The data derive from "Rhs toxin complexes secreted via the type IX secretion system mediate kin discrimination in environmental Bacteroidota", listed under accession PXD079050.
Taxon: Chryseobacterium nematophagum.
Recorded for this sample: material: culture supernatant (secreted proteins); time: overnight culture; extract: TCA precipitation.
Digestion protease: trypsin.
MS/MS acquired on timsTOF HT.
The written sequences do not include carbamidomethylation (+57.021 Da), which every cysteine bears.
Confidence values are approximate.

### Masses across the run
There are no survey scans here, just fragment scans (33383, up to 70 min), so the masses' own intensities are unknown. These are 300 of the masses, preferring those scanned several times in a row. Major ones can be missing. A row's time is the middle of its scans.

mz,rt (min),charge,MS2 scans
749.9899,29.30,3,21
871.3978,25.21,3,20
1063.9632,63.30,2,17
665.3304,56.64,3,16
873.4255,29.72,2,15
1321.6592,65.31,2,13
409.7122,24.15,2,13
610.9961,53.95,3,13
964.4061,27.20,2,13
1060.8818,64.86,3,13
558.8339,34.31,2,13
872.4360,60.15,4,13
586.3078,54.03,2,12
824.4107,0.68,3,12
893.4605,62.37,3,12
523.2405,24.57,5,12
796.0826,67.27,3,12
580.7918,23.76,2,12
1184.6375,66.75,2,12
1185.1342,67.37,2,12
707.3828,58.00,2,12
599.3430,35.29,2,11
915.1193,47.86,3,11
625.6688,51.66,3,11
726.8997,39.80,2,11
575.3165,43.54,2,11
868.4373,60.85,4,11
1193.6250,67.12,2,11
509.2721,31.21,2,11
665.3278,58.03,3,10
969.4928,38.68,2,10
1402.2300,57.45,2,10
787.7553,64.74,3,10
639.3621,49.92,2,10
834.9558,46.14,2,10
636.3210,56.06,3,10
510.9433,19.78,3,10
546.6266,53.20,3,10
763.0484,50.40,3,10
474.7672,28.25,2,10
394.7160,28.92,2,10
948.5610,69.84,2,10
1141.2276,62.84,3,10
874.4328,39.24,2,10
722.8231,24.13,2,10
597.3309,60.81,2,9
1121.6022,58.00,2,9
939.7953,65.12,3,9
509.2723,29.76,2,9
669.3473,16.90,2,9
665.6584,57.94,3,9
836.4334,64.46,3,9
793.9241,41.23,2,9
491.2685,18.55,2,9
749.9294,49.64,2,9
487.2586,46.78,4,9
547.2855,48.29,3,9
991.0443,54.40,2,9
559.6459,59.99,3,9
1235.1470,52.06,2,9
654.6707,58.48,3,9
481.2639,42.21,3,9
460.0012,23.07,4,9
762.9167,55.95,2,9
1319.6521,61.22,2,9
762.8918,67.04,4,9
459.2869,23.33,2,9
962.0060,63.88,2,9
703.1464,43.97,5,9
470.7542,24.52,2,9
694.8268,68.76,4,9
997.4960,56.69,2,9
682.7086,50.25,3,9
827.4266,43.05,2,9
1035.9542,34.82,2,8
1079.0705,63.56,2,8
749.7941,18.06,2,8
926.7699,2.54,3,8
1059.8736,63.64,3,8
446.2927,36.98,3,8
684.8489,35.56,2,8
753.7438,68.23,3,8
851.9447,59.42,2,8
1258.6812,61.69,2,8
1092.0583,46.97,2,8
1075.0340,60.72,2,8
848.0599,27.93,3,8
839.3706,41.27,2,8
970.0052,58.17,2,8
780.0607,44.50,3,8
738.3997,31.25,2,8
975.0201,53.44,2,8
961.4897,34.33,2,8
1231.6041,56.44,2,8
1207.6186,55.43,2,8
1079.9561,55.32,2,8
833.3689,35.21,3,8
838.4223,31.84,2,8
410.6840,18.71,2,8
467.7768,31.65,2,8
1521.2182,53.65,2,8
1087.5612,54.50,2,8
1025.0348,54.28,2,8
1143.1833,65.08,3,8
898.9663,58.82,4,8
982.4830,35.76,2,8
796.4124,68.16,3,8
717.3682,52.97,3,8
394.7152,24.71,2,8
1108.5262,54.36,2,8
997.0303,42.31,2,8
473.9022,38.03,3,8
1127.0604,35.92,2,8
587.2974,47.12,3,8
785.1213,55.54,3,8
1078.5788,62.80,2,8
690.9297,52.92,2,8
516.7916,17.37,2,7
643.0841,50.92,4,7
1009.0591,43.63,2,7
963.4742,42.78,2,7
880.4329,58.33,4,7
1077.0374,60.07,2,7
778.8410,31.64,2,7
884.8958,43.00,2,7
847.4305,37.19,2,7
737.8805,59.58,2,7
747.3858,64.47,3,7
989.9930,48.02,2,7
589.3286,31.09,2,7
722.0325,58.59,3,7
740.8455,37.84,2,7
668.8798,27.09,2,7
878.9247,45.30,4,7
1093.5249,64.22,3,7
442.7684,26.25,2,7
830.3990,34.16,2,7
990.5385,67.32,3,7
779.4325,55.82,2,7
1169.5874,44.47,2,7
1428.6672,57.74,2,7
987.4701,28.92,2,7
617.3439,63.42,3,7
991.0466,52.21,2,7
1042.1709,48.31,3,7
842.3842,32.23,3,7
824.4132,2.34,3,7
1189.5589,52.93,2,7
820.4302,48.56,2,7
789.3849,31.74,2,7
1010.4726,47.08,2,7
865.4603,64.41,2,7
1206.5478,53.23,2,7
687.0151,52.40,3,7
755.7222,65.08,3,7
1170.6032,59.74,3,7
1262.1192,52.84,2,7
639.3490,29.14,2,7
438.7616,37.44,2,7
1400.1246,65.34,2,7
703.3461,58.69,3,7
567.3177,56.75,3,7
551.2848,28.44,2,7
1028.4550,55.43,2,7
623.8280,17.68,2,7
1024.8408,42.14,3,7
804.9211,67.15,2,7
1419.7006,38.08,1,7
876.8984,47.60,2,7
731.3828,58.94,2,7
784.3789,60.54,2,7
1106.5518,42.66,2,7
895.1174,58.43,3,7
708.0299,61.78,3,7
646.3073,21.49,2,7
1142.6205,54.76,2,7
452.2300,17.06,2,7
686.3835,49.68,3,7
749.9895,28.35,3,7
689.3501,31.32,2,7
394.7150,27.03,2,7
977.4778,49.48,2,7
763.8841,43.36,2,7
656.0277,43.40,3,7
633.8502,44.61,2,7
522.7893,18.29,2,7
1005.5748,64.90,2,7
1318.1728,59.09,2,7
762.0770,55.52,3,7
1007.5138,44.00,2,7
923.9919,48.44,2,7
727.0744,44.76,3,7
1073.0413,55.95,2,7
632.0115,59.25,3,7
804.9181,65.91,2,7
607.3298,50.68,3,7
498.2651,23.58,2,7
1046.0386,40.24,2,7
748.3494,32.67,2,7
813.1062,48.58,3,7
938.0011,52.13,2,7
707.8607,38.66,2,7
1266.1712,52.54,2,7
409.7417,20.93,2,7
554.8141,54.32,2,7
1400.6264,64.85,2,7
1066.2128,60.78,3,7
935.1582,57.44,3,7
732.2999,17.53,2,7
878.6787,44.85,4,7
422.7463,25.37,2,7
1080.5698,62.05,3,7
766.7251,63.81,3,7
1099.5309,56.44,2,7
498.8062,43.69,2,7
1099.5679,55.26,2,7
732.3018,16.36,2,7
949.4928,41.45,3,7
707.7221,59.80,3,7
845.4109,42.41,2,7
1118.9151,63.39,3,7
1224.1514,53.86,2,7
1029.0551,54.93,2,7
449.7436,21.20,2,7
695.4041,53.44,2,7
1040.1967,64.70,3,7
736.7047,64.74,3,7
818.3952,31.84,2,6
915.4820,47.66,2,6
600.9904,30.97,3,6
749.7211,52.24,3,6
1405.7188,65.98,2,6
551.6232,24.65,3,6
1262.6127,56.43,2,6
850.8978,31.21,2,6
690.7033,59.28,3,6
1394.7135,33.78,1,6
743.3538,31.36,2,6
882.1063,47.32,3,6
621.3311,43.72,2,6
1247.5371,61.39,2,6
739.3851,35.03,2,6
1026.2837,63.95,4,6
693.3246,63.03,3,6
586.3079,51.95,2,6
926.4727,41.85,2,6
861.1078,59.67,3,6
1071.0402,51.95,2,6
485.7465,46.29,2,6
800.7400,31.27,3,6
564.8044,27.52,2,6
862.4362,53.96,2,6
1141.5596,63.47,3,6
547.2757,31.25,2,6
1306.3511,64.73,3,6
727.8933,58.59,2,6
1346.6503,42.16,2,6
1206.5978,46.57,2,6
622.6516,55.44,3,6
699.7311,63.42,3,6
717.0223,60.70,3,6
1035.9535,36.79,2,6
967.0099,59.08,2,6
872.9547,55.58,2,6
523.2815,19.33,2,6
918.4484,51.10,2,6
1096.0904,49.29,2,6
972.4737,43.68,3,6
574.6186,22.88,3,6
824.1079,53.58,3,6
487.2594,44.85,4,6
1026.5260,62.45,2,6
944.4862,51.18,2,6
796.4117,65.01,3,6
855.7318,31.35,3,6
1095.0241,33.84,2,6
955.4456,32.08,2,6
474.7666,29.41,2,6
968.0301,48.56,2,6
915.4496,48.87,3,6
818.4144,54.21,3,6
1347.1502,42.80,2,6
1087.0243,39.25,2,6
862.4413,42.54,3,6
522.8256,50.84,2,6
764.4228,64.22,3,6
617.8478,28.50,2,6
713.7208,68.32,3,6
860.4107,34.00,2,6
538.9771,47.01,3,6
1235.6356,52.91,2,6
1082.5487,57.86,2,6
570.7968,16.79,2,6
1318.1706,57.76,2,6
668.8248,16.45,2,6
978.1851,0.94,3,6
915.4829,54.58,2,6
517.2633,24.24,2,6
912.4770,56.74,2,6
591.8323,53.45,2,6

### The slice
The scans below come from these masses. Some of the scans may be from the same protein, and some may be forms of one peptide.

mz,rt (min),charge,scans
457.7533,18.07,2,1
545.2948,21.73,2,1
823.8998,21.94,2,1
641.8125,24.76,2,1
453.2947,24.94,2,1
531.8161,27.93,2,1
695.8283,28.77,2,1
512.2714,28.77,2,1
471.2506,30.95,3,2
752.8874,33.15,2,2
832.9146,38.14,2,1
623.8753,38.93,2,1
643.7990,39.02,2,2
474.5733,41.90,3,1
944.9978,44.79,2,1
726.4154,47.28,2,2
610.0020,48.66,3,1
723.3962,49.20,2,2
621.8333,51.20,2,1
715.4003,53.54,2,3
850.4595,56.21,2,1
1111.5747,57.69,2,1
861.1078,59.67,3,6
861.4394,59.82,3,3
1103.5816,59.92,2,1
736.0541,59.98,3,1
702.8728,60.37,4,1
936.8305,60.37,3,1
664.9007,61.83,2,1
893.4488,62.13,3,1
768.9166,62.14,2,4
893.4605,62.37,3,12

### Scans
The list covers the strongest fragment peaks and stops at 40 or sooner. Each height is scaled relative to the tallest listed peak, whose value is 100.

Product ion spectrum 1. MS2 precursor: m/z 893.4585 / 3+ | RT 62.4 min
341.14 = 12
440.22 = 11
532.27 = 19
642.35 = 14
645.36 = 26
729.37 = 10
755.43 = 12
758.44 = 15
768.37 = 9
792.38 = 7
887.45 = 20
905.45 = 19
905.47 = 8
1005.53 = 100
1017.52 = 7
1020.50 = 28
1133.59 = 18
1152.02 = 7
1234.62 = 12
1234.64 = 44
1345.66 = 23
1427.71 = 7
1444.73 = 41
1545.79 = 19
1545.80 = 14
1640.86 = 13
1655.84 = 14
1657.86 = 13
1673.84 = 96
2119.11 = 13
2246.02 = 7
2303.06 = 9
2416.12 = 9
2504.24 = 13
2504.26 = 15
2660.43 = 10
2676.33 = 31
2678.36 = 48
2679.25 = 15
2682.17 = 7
Ion assignments: 532.27 (y_4), 645.36 (y_5), 758.44 (y_6), 905.47 (y_7), 1020.50 (y_8), 1133.59 (y_9), 1234.64 (y_10), 1673.84 (y_14), 1005.53 (b_9), 1345.66 (b_12), 1444.73 (b_13), 1545.79 (b_14), 887.45 (b_16^2), 1017.52 (b_18^2), 2504.24 (b_22), 1655.84 (y_14-H2O), 1427.71 (b_13-NH3), 1640.86 (b_15-H2O), 2678.36 (prec), 341.14 (int PDQ), 440.22 (int VPDQ)
ID: SYIDKGELVPDQVTIDM(ox)LIDEIR
P(correct): 90%
Close rivals: none in contention

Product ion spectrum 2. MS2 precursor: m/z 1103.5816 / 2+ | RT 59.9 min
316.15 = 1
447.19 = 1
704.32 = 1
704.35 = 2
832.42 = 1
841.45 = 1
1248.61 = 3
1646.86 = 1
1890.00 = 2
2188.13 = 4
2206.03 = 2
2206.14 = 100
Ion assignments: 704.32 (y_6), 832.42 (y_7), 1248.61 (y_11), 1646.86 (y_15), 316.15 (b_3), 447.19 (b_4), 841.45 (b_8-H2O), 2206.14 (prec)
ID: SIDMILSVVSESIKEGQSQR
P(correct): 90%
Close rivals: none in contention

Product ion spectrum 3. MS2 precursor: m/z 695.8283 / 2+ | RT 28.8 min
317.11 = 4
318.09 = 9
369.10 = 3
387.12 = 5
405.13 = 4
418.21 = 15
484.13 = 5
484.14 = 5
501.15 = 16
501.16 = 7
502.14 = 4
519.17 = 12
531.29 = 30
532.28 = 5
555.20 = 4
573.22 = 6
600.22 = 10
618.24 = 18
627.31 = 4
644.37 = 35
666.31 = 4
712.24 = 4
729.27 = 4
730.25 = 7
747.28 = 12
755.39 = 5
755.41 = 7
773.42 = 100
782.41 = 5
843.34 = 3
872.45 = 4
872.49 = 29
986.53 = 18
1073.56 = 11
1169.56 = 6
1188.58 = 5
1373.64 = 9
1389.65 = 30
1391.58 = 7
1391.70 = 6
Ion assignments: 418.21 (y_3), 531.29 (y_4), 644.37 (y_5), 773.42 (y_6), 872.49 (y_7), 986.53 (y_8), 1073.56 (y_9), 1188.58 (y_10), 318.09 (b_3), 405.13 (b_4), 519.17 (b_5), 618.24 (b_6), 747.28 (b_7), 755.41 (y_6-H2O), 387.12 (b_4-H2O), 501.16 (b_5-H2O), 600.22 (b_6-H2O), 729.27 (b_7-H2O), 730.25 (b_7-NH3), 843.34 (b_8-NH3), 317.11 (int DSN)
ID: SDDSNVEIIENR
P(correct): 99%
Close rivals: none in contention

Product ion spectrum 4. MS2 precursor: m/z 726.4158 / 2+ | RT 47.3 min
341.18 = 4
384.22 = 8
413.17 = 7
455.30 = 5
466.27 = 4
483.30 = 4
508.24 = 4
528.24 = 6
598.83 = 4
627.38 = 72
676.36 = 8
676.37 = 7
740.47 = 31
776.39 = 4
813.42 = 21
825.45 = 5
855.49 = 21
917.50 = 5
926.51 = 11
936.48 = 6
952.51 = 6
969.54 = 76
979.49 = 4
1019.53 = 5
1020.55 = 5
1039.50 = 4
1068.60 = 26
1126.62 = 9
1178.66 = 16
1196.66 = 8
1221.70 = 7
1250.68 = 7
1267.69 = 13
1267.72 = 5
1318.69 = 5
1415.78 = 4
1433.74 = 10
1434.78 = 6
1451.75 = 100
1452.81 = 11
Ion assignments: 627.38 (y_5), 740.47 (y_6), 855.49 (y_7), 969.54 (y_8), 1068.60 (y_9), 1196.66 (y_10), 598.83 (y_10^2), 1267.69 (y_11), 384.22 (b_4), 483.30 (b_5), 825.45 (b_8), 952.51 (y_8-NH3), 1178.66 (y_10-H2O), 1250.68 (y_11-NH3), 466.27 (b_5-NH3), 455.30 (a_5)
ID: ALAQVNDIPLLER
P(correct): 99%
Close rivals: none in contention

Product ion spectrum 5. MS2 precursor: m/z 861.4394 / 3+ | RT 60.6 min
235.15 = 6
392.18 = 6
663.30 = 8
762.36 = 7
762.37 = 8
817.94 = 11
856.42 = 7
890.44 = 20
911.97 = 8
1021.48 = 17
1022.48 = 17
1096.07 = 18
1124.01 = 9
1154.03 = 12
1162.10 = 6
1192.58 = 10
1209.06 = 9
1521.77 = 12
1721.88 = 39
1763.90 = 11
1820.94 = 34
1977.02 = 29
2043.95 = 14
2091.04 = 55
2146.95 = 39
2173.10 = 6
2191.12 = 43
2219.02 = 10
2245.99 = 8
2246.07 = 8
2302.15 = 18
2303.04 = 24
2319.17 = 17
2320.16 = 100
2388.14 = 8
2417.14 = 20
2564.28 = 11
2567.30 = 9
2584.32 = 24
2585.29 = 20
Ion assignments: 1521.77 (y_13), 817.94 (y_14^2), 1763.90 (y_15), 1820.94 (y_16), 1977.02 (y_18), 2191.12 (y_20), 1096.07 (y_20^2), 2320.16 (y_21), 392.18 (b_3), 663.30 (b_6), 762.37 (b_7), 2173.10 (y_20-H2O), 2302.15 (y_21-H2O), 235.15 (a_2)
ID: YVEVN(deam)GVGEINEISDKLFAEVEK
P(correct): 85%
Close rivals: none in contention

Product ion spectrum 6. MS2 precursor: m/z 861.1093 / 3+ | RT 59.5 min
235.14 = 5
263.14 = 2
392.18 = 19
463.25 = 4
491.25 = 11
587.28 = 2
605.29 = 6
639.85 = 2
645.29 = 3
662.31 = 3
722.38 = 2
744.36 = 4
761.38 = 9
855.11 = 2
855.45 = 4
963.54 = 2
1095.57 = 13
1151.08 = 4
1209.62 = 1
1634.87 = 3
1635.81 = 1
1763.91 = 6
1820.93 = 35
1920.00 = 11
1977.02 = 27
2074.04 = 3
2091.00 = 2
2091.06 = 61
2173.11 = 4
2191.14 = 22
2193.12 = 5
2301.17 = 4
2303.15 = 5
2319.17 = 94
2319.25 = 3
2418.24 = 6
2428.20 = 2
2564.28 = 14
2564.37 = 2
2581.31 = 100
Relative to scan 5, this peptide measures about 0.99 Da lighter. The peaks in common include scan 5's b_3, y_15, y_16 and y_18. Shifted by that mass, divided by the ion's charge: scan 5's b_6 to 662.31, b_7 to 761.38, y_20^2 to 1095.57, y_21 to 2319.17.
Ion assignments: 722.38 (y_6), 963.54 (y_8), 639.85 (y_11^2), 1634.87 (y_14), 1763.91 (y_15), 1820.93 (y_16), 1920.00 (y_17), 1977.02 (y_18), 2091.06 (y_19), 1095.57 (y_20^2), 2319.17 (y_21), 2418.24 (y_22), 1209.62 (y_22^2), 263.14 (b_2), 392.18 (b_3), 491.25 (b_4), 605.29 (b_5), 662.31 (b_6), 761.38 (b_7), 2074.04 (y_19-NH3), 2173.11 (y_20-NH3), 2301.17 (y_21-H2O), 1151.08 (y_21-H2O^2), 645.29 (b_6-NH3), 744.36 (b_7-NH3), 235.14 (a_2), 463.25 (a_4), 855.11 (prec-H2O^3), 2581.31 (prec), 855.45 (prec-H2O^3 13C)
ID: YVEVNGVGEINEISDKLFAEVEK
P(correct): 99%
Close rivals: none in contention

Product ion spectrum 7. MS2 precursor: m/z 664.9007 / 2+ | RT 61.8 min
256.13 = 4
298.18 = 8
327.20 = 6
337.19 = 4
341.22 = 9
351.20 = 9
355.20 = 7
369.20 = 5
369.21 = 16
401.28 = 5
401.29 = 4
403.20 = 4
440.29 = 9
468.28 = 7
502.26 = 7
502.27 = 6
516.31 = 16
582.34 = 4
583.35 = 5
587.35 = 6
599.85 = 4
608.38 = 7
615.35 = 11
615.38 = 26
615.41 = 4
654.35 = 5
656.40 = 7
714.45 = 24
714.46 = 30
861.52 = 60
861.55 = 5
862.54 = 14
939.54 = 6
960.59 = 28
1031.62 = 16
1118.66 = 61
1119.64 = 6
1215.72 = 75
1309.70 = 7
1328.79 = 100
Ion assignments: 401.29 (y_3), 516.31 (y_4), 615.38 (y_5), 714.46 (y_6), 861.52 (y_7), 960.59 (y_8), 1031.62 (y_9), 1118.66 (y_10), 1215.72 (y_11), 298.18 (b_3), 369.21 (b_4), 468.28 (b_5), 615.35 (b_6), 599.85 (y_11-NH3^2), 351.20 (b_4-H2O), 341.22 (a_4), 440.29 (a_5), 656.40 (prec-NH3^2), 1328.79 (prec), 355.20 (int PSAV), 502.26 (int PSAVF)
ID: LPSAVFVVDILR
P(correct): 99%
Close rivals: none in contention

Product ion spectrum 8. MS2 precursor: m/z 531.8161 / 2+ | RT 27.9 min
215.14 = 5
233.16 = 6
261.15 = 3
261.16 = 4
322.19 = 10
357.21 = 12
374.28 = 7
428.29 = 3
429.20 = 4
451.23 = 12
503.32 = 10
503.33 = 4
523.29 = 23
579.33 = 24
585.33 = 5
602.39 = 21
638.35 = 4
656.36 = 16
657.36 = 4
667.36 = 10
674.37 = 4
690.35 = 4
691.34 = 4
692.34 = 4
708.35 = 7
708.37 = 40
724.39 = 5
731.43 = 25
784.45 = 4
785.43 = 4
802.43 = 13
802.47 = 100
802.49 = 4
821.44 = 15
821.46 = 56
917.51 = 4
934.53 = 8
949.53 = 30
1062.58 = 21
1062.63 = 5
Ion assignments: 374.28 (y_3), 503.32 (y_4), 602.39 (y_5), 731.43 (y_6), 802.47 (y_7), 949.53 (y_8), 261.16 (b_2), 357.21 (y_6-H2O^2), 784.45 (y_7-H2O), 233.16 (a_2), 429.20 (int AEVE)
ID: LFAEVEKVK
P(correct): 99%
Close rivals: none in contention

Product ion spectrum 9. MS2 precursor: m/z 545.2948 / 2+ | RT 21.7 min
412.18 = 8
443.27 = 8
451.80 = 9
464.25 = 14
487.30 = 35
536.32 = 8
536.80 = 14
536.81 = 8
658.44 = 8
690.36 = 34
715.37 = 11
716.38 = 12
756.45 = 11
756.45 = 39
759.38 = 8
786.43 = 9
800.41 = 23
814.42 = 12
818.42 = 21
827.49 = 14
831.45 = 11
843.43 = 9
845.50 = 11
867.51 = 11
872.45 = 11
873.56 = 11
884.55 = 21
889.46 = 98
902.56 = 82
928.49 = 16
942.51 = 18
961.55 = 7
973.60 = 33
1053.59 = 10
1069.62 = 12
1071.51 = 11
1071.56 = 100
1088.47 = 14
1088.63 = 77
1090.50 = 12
Ion assignments: 690.36 (y_6), 818.42 (y_7), 889.46 (y_8), 814.42 (b_8), 800.41 (y_7-H2O), 872.45 (y_8-NH3)
ID: TVAQTEALEK
P(correct): 90%
Close rivals: none in contention

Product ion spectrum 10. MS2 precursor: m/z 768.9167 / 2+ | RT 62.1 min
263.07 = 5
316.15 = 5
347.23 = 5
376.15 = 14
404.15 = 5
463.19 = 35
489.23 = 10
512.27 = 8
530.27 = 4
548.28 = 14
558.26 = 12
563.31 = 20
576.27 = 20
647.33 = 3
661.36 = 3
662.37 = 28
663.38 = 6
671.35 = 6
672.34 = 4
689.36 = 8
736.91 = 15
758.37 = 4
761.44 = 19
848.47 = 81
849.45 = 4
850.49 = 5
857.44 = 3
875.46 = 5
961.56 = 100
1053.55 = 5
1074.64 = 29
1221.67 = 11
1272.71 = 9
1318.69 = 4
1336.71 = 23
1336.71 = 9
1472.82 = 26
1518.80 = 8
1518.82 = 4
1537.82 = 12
Ion assignments: 347.23 (y_3), 563.31 (y_5), 662.37 (y_6), 761.44 (y_7), 848.47 (y_8), 961.56 (y_9), 1074.64 (y_10), 1221.67 (y_11), 1336.71 (y_12), 316.15 (b_3), 463.19 (b_4), 576.27 (b_5), 689.36 (b_6), 875.46 (b_8), 1272.71 (y_12-CH4SO), 1318.69 (y_12-H2O), 512.27 (b_5-CH4SO), 558.26 (b_5-H2O), 671.35 (b_6-H2O), 758.37 (b_7-H2O), 857.44 (b_8-H2O), 548.28 (a_5), 661.36 (a_6), 736.91 (prec-CH4SO^2), 376.15 (int IDM(ox)), 489.23 (int IDM(ox)I)
ID: SIDM(ox)ILSVVSESIK
P(correct): 99%
Close rivals: none in contention

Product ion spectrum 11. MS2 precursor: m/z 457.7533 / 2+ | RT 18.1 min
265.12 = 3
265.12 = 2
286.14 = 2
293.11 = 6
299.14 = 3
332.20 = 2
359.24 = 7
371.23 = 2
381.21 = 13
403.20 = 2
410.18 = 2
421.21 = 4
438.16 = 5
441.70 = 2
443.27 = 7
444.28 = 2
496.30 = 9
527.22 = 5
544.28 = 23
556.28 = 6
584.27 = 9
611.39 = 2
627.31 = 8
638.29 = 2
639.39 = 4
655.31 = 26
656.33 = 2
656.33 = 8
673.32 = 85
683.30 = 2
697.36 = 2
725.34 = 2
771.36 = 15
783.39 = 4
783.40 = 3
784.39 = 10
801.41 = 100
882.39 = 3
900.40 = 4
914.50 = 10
Ion assignments: 381.21 (y_3), 544.28 (y_4), 673.32 (y_5), 801.41 (y_6), 371.23 (b_3), 697.36 (b_5), 655.31 (y_5-H2O), 783.40 (y_6-H2O), 784.39 (y_6-NH3), 914.50 (prec), 265.12 (int EY-CO), 293.11 (int EY), 403.20 (int KEY-H2O), 421.21 (int KEY), 527.22 (int EYYA), 584.27 (int KEYY)
ID: IKEYYAK
P(correct): 99%
Close rivals: none in contention

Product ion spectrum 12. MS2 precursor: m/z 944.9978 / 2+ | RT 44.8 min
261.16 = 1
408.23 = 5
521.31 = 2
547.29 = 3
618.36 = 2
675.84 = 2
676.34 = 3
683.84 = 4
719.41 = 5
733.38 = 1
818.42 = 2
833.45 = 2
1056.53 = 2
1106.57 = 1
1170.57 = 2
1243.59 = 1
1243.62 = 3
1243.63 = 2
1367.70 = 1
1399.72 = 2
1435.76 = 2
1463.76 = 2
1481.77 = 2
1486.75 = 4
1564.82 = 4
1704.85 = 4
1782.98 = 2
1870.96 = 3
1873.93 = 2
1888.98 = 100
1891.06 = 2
Ion assignments: 261.16 (y_2), 408.23 (y_3), 521.31 (y_4), 719.41 (y_6), 833.45 (y_7), 1106.57 (y_9), 1243.62 (y_10), 1399.72 (y_12), 1486.75 (y_13), 1704.85 (y_15), 547.29 (b_6), 1056.53 (b_10), 1170.57 (b_11), 1481.77 (b_14), 675.84 (b_13-H2O^2), 676.34 (b_13-NH3^2), 1463.76 (b_14-H2O), 1888.98 (prec)
ID: ALAFSGVHCINPTIFNK
P(correct): 99%
Close rivals: none in contention

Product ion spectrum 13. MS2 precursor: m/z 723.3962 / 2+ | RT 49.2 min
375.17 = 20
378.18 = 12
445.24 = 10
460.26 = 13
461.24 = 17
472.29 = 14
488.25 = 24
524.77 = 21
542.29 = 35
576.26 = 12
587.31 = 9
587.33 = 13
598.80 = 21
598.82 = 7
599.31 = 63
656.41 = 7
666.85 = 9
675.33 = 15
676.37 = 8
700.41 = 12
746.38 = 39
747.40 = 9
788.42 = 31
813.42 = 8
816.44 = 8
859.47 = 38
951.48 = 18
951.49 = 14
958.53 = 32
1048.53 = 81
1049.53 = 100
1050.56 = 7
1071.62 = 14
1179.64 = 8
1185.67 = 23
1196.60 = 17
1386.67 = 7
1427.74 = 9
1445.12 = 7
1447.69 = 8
Ion assignments: 445.24 (y_5), 542.29 (y_6), 599.31 (y_7), 746.38 (y_8), 859.47 (y_9), 958.53 (y_10), 1071.62 (y_11), 1185.67 (y_12), 375.17 (b_3), 488.25 (b_4), 587.33 (b_5), 700.41 (b_6), 460.26 (a_4)
ID: M(ox)INIVLFGPPGSGK
P(correct): 99%
Close rivals: none in contention
Likely interfering peptide: FTFPYLVDEGQK/2 at m/z 722.37, with 461.24 (y_4), 576.26 (y_5), 675.33 (y_6), 788.42 (y_7), 951.48 (y_8), 1048.53 (y_9)

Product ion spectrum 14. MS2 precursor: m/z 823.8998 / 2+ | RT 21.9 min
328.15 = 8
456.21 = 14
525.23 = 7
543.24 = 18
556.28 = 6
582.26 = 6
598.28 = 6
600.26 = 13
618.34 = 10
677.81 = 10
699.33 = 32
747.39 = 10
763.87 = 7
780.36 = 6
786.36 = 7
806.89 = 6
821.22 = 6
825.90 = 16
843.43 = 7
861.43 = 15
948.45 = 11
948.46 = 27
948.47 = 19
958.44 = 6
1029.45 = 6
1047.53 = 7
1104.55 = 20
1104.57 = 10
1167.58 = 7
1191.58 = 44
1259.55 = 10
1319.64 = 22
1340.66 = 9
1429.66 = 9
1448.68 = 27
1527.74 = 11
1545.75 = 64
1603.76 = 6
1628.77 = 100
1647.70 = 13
Ion assignments: 618.34 (y_5), 747.39 (y_6), 861.43 (y_7), 948.46 (y_8), 1047.53 (y_9), 1104.55 (y_10), 1191.58 (y_11), 1319.64 (y_12), 1448.68 (y_13), 1545.75 (y_14), 328.15 (b_3), 456.21 (b_4), 543.24 (b_5), 600.26 (b_6), 699.33 (b_7), 786.36 (b_8), 1029.45 (b_10), 1259.55 (b_12), 1527.74 (y_14-H2O), 525.23 (b_5-H2O), 598.28 (int PEQSGV)
ID: TPEQSGVSNEETLQK
P(correct): 99%
Close rivals: none in contention

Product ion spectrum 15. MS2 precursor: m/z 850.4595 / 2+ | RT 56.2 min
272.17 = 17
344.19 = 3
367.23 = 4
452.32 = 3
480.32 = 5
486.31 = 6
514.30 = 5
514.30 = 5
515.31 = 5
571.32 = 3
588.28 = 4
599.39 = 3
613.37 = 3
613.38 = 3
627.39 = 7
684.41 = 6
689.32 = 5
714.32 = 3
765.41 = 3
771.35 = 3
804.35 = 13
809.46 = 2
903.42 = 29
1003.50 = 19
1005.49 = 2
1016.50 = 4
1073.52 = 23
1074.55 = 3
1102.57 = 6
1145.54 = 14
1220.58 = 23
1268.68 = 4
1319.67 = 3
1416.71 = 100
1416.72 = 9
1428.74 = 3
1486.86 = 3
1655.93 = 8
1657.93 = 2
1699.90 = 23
Ion assignments: 272.17 (y_2), 588.28 (y_5), 689.32 (y_6), 804.35 (y_7), 903.42 (y_8), 1016.50 (y_9), 1073.52 (y_10), 1220.58 (y_11), 1319.67 (y_12), 1416.71 (y_13), 765.41 (y_14^2), 480.32 (b_5), 627.39 (b_6), 684.41 (b_7), 1428.74 (b_14), 452.32 (a_5), 599.39 (a_6), 1699.90 (prec), 344.19 (int PVF), 514.30 (int PVFGI), 613.37 (int PVFGIV)
ID: LGIPVFGIVDTNSDPR
P(correct): 99%
Close rivals: none in contention

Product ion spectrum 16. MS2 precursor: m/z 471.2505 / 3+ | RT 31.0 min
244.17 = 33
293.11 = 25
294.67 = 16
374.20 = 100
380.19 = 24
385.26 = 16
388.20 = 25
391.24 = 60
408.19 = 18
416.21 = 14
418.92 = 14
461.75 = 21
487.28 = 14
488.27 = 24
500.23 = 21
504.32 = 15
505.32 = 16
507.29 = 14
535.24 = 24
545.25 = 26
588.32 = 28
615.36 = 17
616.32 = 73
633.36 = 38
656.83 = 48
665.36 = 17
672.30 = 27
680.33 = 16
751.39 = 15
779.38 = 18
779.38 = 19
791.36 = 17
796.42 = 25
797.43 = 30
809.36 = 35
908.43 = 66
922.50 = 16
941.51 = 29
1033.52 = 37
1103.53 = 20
Ion assignments: 244.17 (y_2), 391.24 (y_3), 504.32 (y_4), 633.36 (y_5), 796.42 (y_6), 588.32 (y_9^2), 656.83 (y_10^2), 374.20 (b_3), 487.28 (b_4), 616.32 (b_5), 779.38 (b_6), 908.43 (b_7), 615.36 (y_5-H2O), 751.39 (a_6), 293.11 (int EY), 380.19 (int HIE), 535.24 (int IEYE)
ID: VHHIEYEIFPK
P(correct): 99%
Close rivals: none in contention

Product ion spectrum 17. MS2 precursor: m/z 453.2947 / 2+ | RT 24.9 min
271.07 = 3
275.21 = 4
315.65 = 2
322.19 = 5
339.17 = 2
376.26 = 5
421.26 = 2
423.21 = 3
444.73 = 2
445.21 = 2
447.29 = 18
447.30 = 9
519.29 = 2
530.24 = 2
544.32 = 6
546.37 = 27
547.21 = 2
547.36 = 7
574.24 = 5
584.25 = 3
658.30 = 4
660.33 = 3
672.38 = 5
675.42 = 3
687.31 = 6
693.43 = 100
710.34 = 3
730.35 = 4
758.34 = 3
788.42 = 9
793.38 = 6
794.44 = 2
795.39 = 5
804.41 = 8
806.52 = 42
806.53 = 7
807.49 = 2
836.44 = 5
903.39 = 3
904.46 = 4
Ion assignments: 275.21 (y_2), 376.26 (y_3), 447.29 (y_4), 546.37 (y_5), 693.43 (y_6), 806.52 (y_7), 675.42 (y_6-H2O)
ID: VLFVATKK
P(correct): 99%
Close rivals: none in contention

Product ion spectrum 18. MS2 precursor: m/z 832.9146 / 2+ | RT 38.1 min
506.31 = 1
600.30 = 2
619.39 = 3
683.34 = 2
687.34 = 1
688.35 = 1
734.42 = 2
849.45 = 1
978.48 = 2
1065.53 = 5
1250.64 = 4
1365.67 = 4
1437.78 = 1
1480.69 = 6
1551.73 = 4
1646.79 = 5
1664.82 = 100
Ion assignments: 506.31 (y_4), 619.39 (y_5), 734.42 (y_6), 849.45 (y_7), 978.48 (y_8), 1065.53 (y_9), 1250.64 (y_11), 1365.67 (y_12), 683.34 (y_12^2), 1480.69 (y_13), 1551.73 (y_14), 600.30 (b_6), 687.34 (b_7), 1664.82 (prec)
ID: IADDGKSEDDLAFLR
P(correct): 99%
Close rivals: none in contention

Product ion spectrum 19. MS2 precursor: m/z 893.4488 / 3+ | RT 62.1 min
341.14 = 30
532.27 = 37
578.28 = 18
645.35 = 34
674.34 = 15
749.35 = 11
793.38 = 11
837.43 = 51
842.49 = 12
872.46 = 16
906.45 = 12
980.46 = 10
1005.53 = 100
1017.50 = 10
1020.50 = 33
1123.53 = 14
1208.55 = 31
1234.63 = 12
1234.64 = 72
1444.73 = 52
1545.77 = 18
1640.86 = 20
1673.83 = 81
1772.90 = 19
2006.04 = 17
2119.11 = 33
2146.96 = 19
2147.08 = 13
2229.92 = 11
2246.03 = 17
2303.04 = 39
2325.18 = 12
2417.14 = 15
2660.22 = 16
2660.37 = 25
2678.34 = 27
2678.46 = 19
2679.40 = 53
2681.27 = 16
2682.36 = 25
The same precursor as scan 1 and at about the same time. Shared peaks include that scan's b_13, b_14, b_18^2, y_4, y_5, y_8, y_10 and y_14.
Ion assignments: 532.27 (y_4), 645.35 (y_5), 1020.50 (y_8), 1234.64 (y_10), 1673.83 (y_14), 837.43 (y_14^2), 1772.90 (y_15), 793.38 (b_7), 906.45 (b_8), 1005.53 (b_9), 1444.73 (b_13), 1545.77 (b_14), 1017.50 (b_18^2), 2147.08 (b_19), 1640.86 (b_15-H2O), 2119.11 (a_19), 2678.34 (prec), 341.14 (int PDQ)
ID: SYIDKGELVPDQVTIDM(ox)LIDEIR
P(correct): 90%
Close rivals: none in contention

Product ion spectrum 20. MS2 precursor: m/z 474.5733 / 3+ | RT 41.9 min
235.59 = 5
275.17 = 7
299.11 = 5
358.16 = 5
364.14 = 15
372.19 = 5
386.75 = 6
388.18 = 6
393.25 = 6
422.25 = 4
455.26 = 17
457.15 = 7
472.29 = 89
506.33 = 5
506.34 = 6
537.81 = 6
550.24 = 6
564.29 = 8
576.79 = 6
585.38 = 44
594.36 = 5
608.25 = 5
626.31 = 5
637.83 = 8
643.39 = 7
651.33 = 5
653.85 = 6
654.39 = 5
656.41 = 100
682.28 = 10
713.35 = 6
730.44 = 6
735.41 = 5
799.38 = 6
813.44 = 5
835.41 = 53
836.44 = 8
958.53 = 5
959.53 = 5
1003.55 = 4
Ion assignments: 393.25 (y_3), 506.33 (y_4), 643.39 (y_5), 422.25 (y_7^2), 958.53 (y_8), 637.83 (y_11^2), 959.53 (y_8 13C)
ID: FSDNDLSHIFVK
P(correct): 90%
Close rivals: none in contention

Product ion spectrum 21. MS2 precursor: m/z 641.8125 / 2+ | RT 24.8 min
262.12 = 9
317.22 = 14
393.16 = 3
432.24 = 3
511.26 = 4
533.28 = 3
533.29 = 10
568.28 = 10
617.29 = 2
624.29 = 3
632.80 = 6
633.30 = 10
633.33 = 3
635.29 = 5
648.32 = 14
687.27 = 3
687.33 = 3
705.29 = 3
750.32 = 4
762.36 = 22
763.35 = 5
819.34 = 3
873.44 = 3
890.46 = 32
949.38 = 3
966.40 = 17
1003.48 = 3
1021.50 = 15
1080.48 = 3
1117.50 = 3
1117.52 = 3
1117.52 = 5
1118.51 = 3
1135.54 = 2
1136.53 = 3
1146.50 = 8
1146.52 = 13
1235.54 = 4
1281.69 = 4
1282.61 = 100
Ion assignments: 317.22 (y_3), 432.24 (y_4), 533.29 (y_5), 648.32 (y_6), 762.36 (y_7), 890.46 (y_8), 1021.50 (y_9), 511.26 (y_9^2), 1135.54 (y_10), 568.28 (y_10^2), 262.12 (b_2), 393.16 (b_3), 635.29 (b_5), 750.32 (b_6), 966.40 (b_8), 873.44 (y_8-NH3), 1003.48 (y_9-H2O), 1117.52 (y_10-H2O), 617.29 (b_5-H2O), 949.38 (b_8-NH3), 1118.51 (b_10-H2O), 632.80 (prec-H2O^2), 633.30 (prec-NH3^2), 1282.61 (prec)
ID: FNMKNDTDLGK
P(correct): 99%
Close rivals: none in contention

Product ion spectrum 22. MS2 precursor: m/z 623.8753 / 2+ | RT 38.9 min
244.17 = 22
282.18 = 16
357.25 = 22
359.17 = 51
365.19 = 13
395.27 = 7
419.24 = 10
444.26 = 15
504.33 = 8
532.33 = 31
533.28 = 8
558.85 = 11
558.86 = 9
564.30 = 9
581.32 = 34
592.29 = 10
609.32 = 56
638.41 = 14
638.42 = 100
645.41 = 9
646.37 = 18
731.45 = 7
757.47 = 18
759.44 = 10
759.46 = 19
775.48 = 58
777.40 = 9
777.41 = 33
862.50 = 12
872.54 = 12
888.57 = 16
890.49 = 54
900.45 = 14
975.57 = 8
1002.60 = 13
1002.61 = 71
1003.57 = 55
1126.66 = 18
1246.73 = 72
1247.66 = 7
Ion assignments: 244.17 (y_2), 357.25 (y_3), 638.42 (y_6), 775.48 (y_7), 888.57 (y_8), 1002.61 (y_9), 359.17 (b_3), 609.32 (b_5), 777.41 (b_7), 890.49 (b_8), 1003.57 (b_9), 592.29 (b_5-NH3), 581.32 (a_5), 862.50 (a_8), 1246.73 (prec), 282.18 (int PAL), 365.19 (int NIH), 395.27 (int PALL), 419.24 (int IHPA)
ID: MINIHPALLPK
P(correct): 99%
Close rivals: none in contention

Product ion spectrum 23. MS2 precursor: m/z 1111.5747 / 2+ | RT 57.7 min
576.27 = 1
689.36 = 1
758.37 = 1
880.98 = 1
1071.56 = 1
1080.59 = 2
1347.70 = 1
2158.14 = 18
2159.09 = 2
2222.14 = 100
Against scan 10, this peptide measures about 685.32 Da heavier. The peaks in common include scan 10's b_5 and b_6. Shifted by that mass: that scan's y_6 to 1347.70 (y_12 here).
Ion assignments: 1347.70 (y_12), 576.27 (b_5), 689.36 (b_6), 758.37 (b_7-H2O), 2222.14 (prec)
ID: SIDM(ox)ILSVVSESIKEGQSQR
P(correct): 60%
Close rivals: none in contention

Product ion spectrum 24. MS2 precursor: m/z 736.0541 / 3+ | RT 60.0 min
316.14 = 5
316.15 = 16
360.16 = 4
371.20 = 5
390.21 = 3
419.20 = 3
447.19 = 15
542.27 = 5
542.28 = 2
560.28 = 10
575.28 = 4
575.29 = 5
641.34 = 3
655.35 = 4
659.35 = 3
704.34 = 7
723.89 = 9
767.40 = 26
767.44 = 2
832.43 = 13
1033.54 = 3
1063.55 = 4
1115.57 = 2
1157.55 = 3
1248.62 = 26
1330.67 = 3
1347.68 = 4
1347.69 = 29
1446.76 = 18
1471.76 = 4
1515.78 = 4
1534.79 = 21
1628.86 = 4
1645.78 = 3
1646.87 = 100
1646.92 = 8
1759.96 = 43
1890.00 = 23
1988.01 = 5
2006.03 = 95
Same neutral mass as scan 2, at another charge and at about the same time. Shared peaks include that scan's b_3, b_4, y_7, y_11 and y_15.
Ion assignments: 390.21 (y_3), 575.29 (y_5), 704.34 (y_6), 832.43 (y_7), 1248.62 (y_11), 1347.69 (y_12), 1446.76 (y_13), 723.89 (y_13^2), 767.40 (y_14^2), 1646.87 (y_15), 1759.96 (y_16), 2006.03 (y_18), 316.15 (b_3), 447.19 (b_4), 560.28 (b_5), 1330.67 (y_12-NH3), 1515.78 (y_14-H2O), 1628.86 (y_15-H2O), 1988.01 (y_18-H2O), 542.27 (b_5-H2O), 655.35 (b_6-H2O), 419.20 (a_4), 360.16 (int IDM)
ID: SIDMILSVVSESIKEGQSQR
P(correct): 99%
Close rivals: none in contention

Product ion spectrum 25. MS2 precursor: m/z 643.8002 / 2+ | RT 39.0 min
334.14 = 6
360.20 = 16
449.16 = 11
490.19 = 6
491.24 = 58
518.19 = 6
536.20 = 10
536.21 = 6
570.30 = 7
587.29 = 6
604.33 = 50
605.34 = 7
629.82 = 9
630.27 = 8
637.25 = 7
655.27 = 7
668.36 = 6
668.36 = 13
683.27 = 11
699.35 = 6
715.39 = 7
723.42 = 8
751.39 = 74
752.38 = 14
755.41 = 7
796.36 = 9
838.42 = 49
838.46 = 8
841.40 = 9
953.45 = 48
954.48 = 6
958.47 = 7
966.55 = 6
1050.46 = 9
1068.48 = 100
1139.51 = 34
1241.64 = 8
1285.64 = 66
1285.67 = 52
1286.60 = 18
Ion assignments: 360.20 (y_3), 491.24 (y_4), 604.33 (y_5), 751.39 (y_6), 838.42 (y_7), 953.45 (y_8), 1068.48 (y_9), 1139.51 (y_10), 334.14 (b_3), 449.16 (b_4), 536.20 (b_5), 683.27 (b_6), 796.36 (b_7), 587.29 (y_5-NH3), 1050.46 (y_9-H2O), 518.19 (b_5-H2O), 655.27 (a_6)
ID: FADDSFIMGQR
P(correct): 99%
Close rivals: none in contention

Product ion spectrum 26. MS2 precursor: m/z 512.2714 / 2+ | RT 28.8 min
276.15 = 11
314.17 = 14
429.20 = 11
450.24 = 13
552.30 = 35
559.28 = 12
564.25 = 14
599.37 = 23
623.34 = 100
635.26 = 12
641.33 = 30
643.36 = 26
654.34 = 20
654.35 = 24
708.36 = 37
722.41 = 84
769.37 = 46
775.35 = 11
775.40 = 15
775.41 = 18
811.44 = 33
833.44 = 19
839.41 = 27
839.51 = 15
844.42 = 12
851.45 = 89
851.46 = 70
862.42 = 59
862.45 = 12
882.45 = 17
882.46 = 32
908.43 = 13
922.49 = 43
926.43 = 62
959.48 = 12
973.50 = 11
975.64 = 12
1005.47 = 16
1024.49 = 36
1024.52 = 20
Ion assignments: 552.30 (y_4), 623.34 (y_5), 722.41 (y_6), 851.45 (y_7), 922.49 (y_8), 833.44 (y_7-H2O), 314.17 (int AEL), 429.20 (int EVAE)
ID: TAEVAELYK
P(correct): 99%
Close rivals: none in contention

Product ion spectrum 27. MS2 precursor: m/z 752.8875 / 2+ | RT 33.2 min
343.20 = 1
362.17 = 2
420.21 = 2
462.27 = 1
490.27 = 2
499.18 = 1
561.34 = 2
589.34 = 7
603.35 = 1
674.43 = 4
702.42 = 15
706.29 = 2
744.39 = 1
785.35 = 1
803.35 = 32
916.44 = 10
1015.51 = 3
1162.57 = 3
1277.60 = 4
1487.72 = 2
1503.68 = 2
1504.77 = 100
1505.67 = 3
Ion assignments: 420.21 (y_4), 803.35 (y_8), 916.44 (y_9), 1015.51 (y_10), 1162.57 (y_11), 1277.60 (y_12), 343.20 (b_3), 490.27 (b_4), 589.34 (b_5), 702.42 (b_6), 785.35 (y_8-H2O), 462.27 (a_4), 561.34 (a_5), 674.43 (a_6), 1504.77 (prec), 362.17 (int VDF), 499.18 (int PGNDD)
ID: KVDFVIPGNDDASK
P(correct): 99%
Close rivals: none in contention

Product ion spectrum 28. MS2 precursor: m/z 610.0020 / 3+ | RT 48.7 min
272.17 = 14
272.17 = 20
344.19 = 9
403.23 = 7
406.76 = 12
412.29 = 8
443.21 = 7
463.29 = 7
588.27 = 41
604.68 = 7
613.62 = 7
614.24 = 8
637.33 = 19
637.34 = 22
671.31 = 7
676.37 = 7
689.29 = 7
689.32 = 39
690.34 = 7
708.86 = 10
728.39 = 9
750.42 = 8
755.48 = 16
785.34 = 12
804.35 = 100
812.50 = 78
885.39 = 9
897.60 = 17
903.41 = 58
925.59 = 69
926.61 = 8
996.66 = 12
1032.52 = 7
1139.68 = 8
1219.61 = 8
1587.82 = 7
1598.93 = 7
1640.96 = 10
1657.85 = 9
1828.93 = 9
Against scan 15, the neutral mass is about 128.08 Da heavier. Shared peaks include that scan's y_2, y_5, y_6, y_7 and y_8. Shifted by that mass: that scan's b_6 to 755.48 (b_7 here), b_7 to 812.50 (b_8 here).
Ion assignments: 272.17 (y_2), 588.27 (y_5), 689.32 (y_6), 804.35 (y_7), 903.41 (y_8), 708.86 (y_13^2), 412.29 (b_4), 755.48 (b_7), 812.50 (b_8), 406.76 (b_8^2), 925.59 (b_9), 463.29 (b_9^2), 1139.68 (b_11), 671.31 (y_6-H2O), 443.21 (y_8-H2O^2), 344.19 (int PVF)
ID: KLGIPVFGIVDTNSDPR
P(correct): 99%
Close rivals: none in contention

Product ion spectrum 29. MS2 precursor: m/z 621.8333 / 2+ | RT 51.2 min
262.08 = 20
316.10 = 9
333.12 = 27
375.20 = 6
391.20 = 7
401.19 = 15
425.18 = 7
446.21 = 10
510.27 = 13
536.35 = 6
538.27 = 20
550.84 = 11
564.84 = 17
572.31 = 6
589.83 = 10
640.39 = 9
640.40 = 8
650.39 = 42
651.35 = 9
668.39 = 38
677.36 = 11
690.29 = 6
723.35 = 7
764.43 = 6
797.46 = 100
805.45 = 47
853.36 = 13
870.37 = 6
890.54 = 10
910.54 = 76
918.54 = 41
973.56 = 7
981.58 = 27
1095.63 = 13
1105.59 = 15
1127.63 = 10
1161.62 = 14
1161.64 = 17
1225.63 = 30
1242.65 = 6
Ion assignments: 536.35 (y_4), 650.39 (y_5), 797.46 (y_6), 910.54 (y_7), 981.58 (y_8), 1095.63 (y_9), 262.08 (b_2), 333.12 (b_3), 446.21 (b_4), 870.37 (b_7), 316.10 (b_3-NH3), 690.29 (b_6-NH3), 853.36 (b_7-NH3), 589.83 (prec-CH4SO^2), 1242.65 (prec), 375.20 (int LFN), 391.20 (int NYL), 538.27 (int LFNY)
ID: M(ox)NALFNYLLK
P(correct): 99%
Close rivals: none in contention

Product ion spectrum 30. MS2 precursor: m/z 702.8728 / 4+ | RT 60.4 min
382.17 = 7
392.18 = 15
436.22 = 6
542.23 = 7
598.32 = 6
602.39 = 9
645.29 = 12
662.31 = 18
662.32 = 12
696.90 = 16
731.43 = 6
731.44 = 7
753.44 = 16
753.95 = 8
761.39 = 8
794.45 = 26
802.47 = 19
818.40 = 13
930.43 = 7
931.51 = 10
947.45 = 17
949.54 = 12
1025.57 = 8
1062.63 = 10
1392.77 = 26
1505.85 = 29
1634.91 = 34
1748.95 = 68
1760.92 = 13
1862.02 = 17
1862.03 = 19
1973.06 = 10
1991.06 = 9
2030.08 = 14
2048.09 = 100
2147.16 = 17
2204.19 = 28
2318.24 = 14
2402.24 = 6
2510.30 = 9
Against scan 6, the neutral mass is about 227.16 Da heavier. The peaks in common include that scan's b_3, b_6 and b_7. Moved by the same mass, divided by the ion's charge: that scan's y_6 to 949.54 (y_8 here), y_11^2 to 753.44 (y_13^2 here), y_14 to 1862.03 (y_16 here), y_15 to 1991.06 (y_17 here), y_16 to 2048.09 (y_18 here).
Ion assignments: 602.39 (y_5), 731.43 (y_6), 802.47 (y_7), 949.54 (y_8), 1062.63 (y_9), 1392.77 (y_12), 696.90 (y_12^2), 1505.85 (y_13), 753.44 (y_13^2), 1634.91 (y_14), 1748.95 (y_15), 1862.03 (y_16), 931.51 (y_16^2), 1991.06 (y_17), 2048.09 (y_18), 2147.16 (y_19), 2204.19 (y_20), 2318.24 (y_21), 392.18 (b_3), 662.31 (b_6), 761.39 (b_7), 818.40 (b_8), 947.45 (b_9), 1973.06 (y_17-H2O), 2030.08 (y_18-H2O), 645.29 (b_6-NH3), 930.43 (b_9-NH3)
ID: YVEVNGVGEINEISDKLFAEVEKVK
P(correct): 99%
Close rivals: none in contention

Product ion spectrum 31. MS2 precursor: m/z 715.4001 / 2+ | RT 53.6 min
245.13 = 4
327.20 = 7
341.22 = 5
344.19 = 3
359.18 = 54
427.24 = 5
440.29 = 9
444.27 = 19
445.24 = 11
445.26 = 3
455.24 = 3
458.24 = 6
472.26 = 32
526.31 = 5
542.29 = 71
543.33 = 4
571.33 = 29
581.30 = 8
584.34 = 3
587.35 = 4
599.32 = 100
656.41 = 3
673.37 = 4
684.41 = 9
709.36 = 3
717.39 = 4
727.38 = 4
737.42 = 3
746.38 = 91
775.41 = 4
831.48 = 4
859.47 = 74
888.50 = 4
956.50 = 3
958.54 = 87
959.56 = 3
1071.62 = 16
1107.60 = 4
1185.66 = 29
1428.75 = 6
Against scan 13, this peptide measures about 15.99 Da lighter. Shared peaks include that scan's y_5, y_6, y_7, y_8, y_9, y_10, y_11 and y_12. Shifted by that mass: scan 13's b_3 to 359.18, b_4 to 472.26, b_5 to 571.33, b_6 to 684.41.
Ion assignments: 445.24 (y_5), 542.29 (y_6), 599.32 (y_7), 746.38 (y_8), 859.47 (y_9), 958.54 (y_10), 1071.62 (y_11), 1185.66 (y_12), 245.13 (b_2), 359.18 (b_3), 472.26 (b_4), 571.33 (b_5), 684.41 (b_6), 831.48 (b_7), 888.50 (b_8), 581.30 (y_7-H2O), 455.24 (b_4-NH3), 444.27 (a_4), 543.33 (a_5), 327.20 (int NIV), 341.22 (int INI), 440.29 (int INIV)
ID: MINIVLFGPPGSGK
P(correct): 99%
Close rivals: none in contention

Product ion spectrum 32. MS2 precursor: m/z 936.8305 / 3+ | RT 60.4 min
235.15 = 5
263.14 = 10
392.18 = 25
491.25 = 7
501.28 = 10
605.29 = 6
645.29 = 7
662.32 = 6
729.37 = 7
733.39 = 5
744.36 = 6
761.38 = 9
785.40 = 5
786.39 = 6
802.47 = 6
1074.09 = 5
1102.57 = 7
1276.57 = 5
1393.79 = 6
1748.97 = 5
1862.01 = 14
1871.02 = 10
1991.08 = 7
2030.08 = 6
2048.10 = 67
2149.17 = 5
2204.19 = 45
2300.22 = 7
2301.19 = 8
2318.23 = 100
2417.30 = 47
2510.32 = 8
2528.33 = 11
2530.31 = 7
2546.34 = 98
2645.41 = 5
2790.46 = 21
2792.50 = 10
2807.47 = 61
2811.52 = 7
The same neutral mass as scan 30, at another charge and at about the same time. Recurring here: scan 30's b_7, y_7, y_15, y_16, y_17, y_18, y_20 and y_21.
Ion assignments: 802.47 (y_7), 1748.97 (y_15), 1862.01 (y_16), 1991.08 (y_17), 2048.10 (y_18), 1074.09 (y_19^2), 2204.19 (y_20), 2318.23 (y_21), 2417.30 (y_22), 2546.34 (y_23), 2645.41 (y_24), 263.14 (b_2), 392.18 (b_3), 491.25 (b_4), 605.29 (b_5), 662.32 (b_6), 761.38 (b_7), 2030.08 (y_18-H2O), 2300.22 (y_21-H2O), 2301.19 (y_21-NH3), 2528.33 (y_23-H2O), 645.29 (b_6-NH3), 744.36 (b_7-NH3), 235.15 (a_2), 733.39 (a_7)
ID: YVEVNGVGEINEISDKLFAEVEKVK
P(correct): 90%
Close rivals: none in contention

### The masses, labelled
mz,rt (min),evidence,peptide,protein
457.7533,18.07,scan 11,IKEYYAK,adk
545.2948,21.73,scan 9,TVAQTEALEK,adk
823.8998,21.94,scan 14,TPEQSGVSNEETLQK,deoC
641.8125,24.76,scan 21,FNMKNDTDLGK,adk
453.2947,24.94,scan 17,VLFVATKK,rpsB
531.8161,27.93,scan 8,LFAEVEKVK,adk
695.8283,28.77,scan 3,SDDSNVEIIENR,adk
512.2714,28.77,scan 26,TAEVAELYK,adk
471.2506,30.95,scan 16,VHHIEYEIFPK,purN
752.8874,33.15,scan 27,KVDFVIPGNDDASK,rpsB
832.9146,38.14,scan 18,IADDGKSEDDLAFLR,paaI
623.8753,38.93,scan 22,MINIHPALLPK,purN
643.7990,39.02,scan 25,FADDSFIMGQR,paaI
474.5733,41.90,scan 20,FSDNDLSHIFVK,deoC
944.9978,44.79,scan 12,ALAFSGVHCINPTIFNK,Nucleotidyltransferase family protein (A0A3M7TCS5)
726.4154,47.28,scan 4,ALAQVNDIPLLER,Nucleotidyltransferase family protein (A0A3M7TCS5)
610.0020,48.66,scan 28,KLGIPVFGIVDTNSDPR,rpsB
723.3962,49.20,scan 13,M(ox)INIVLFGPPGSGK,adk
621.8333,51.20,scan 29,M(ox)NALFNYLLK,paaI
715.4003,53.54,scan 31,MINIVLFGPPGSGK,adk
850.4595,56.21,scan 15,LGIPVFGIVDTNSDPR,rpsB
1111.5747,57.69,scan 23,SIDM(ox)ILSVVSESIKEGQSQR (uncertain),"rpsB, if the peptide is right"
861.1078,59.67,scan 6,YVEVNGVGEINEISDKLFAEVEK,adk
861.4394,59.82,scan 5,YVEVN(deam)GVGEINEISDKLFAEVEK,adk
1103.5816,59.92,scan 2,SIDMILSVVSESIKEGQSQR,rpsB
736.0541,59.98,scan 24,SIDMILSVVSESIKEGQSQR,rpsB
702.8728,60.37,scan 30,YVEVNGVGEINEISDKLFAEVEKVK,adk
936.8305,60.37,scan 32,YVEVNGVGEINEISDKLFAEVEKVK,adk
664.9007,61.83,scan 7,LPSAVFVVDILR,rpsB
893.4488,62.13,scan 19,SYIDKGELVPDQVTIDM(ox)LIDEIR,adk
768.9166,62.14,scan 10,SIDM(ox)ILSVVSESIK,rpsB
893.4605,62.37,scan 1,SYIDKGELVPDQVTIDM(ox)LIDEIR,adk

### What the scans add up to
- Scans 1, 3, 5, 6, 8, 9, 11, 13, 19, 21, 26, 30, 31 and 32: 10 peptides of Adenylate kinase (adk, A0A3M7L7U9). These scans cover residues 1-14, 38-48, 52-74, 90-99, 136-163 and 168-192 of its 192 residues.
- Scans 2, 7, 10, 15, 17, 24, 27 and 28: 7 peptides of Small ribosomal subunit protein uS2 (rpsB, A0A3M7TK52). These scans cover residues 67-74, 157-168 and 178-228 of its 253 residues. Scan 23 may belong here too.
- Scans 4 and 12: 2 peptides of Nucleotidyltransferase family protein (D1631_02160, A0A3M7TCS5). These scans cover residues 24-36 and 173-189 of its 237 residues.
- Scans 14 and 20: 2 peptides of Deoxyribose-phosphate aldolase (deoC, A0A3M7L5D9). These scans cover residues 14-28 and 162-173 of its 247 residues.
- Scans 16 and 22: 2 peptides of Phosphoribosylglycinamide formyltransferase (purN, A0A3M7LE60). These scans cover residues 99-109 and 169-179 of its 187 residues.
- Scans 18, 25 and 29: 3 peptides of Phenylacetate-CoA oxygenase subunit PaaI (paaI, A0A3M7LE12). These scans cover residues 1-21 and 59-73 of its 249 residues.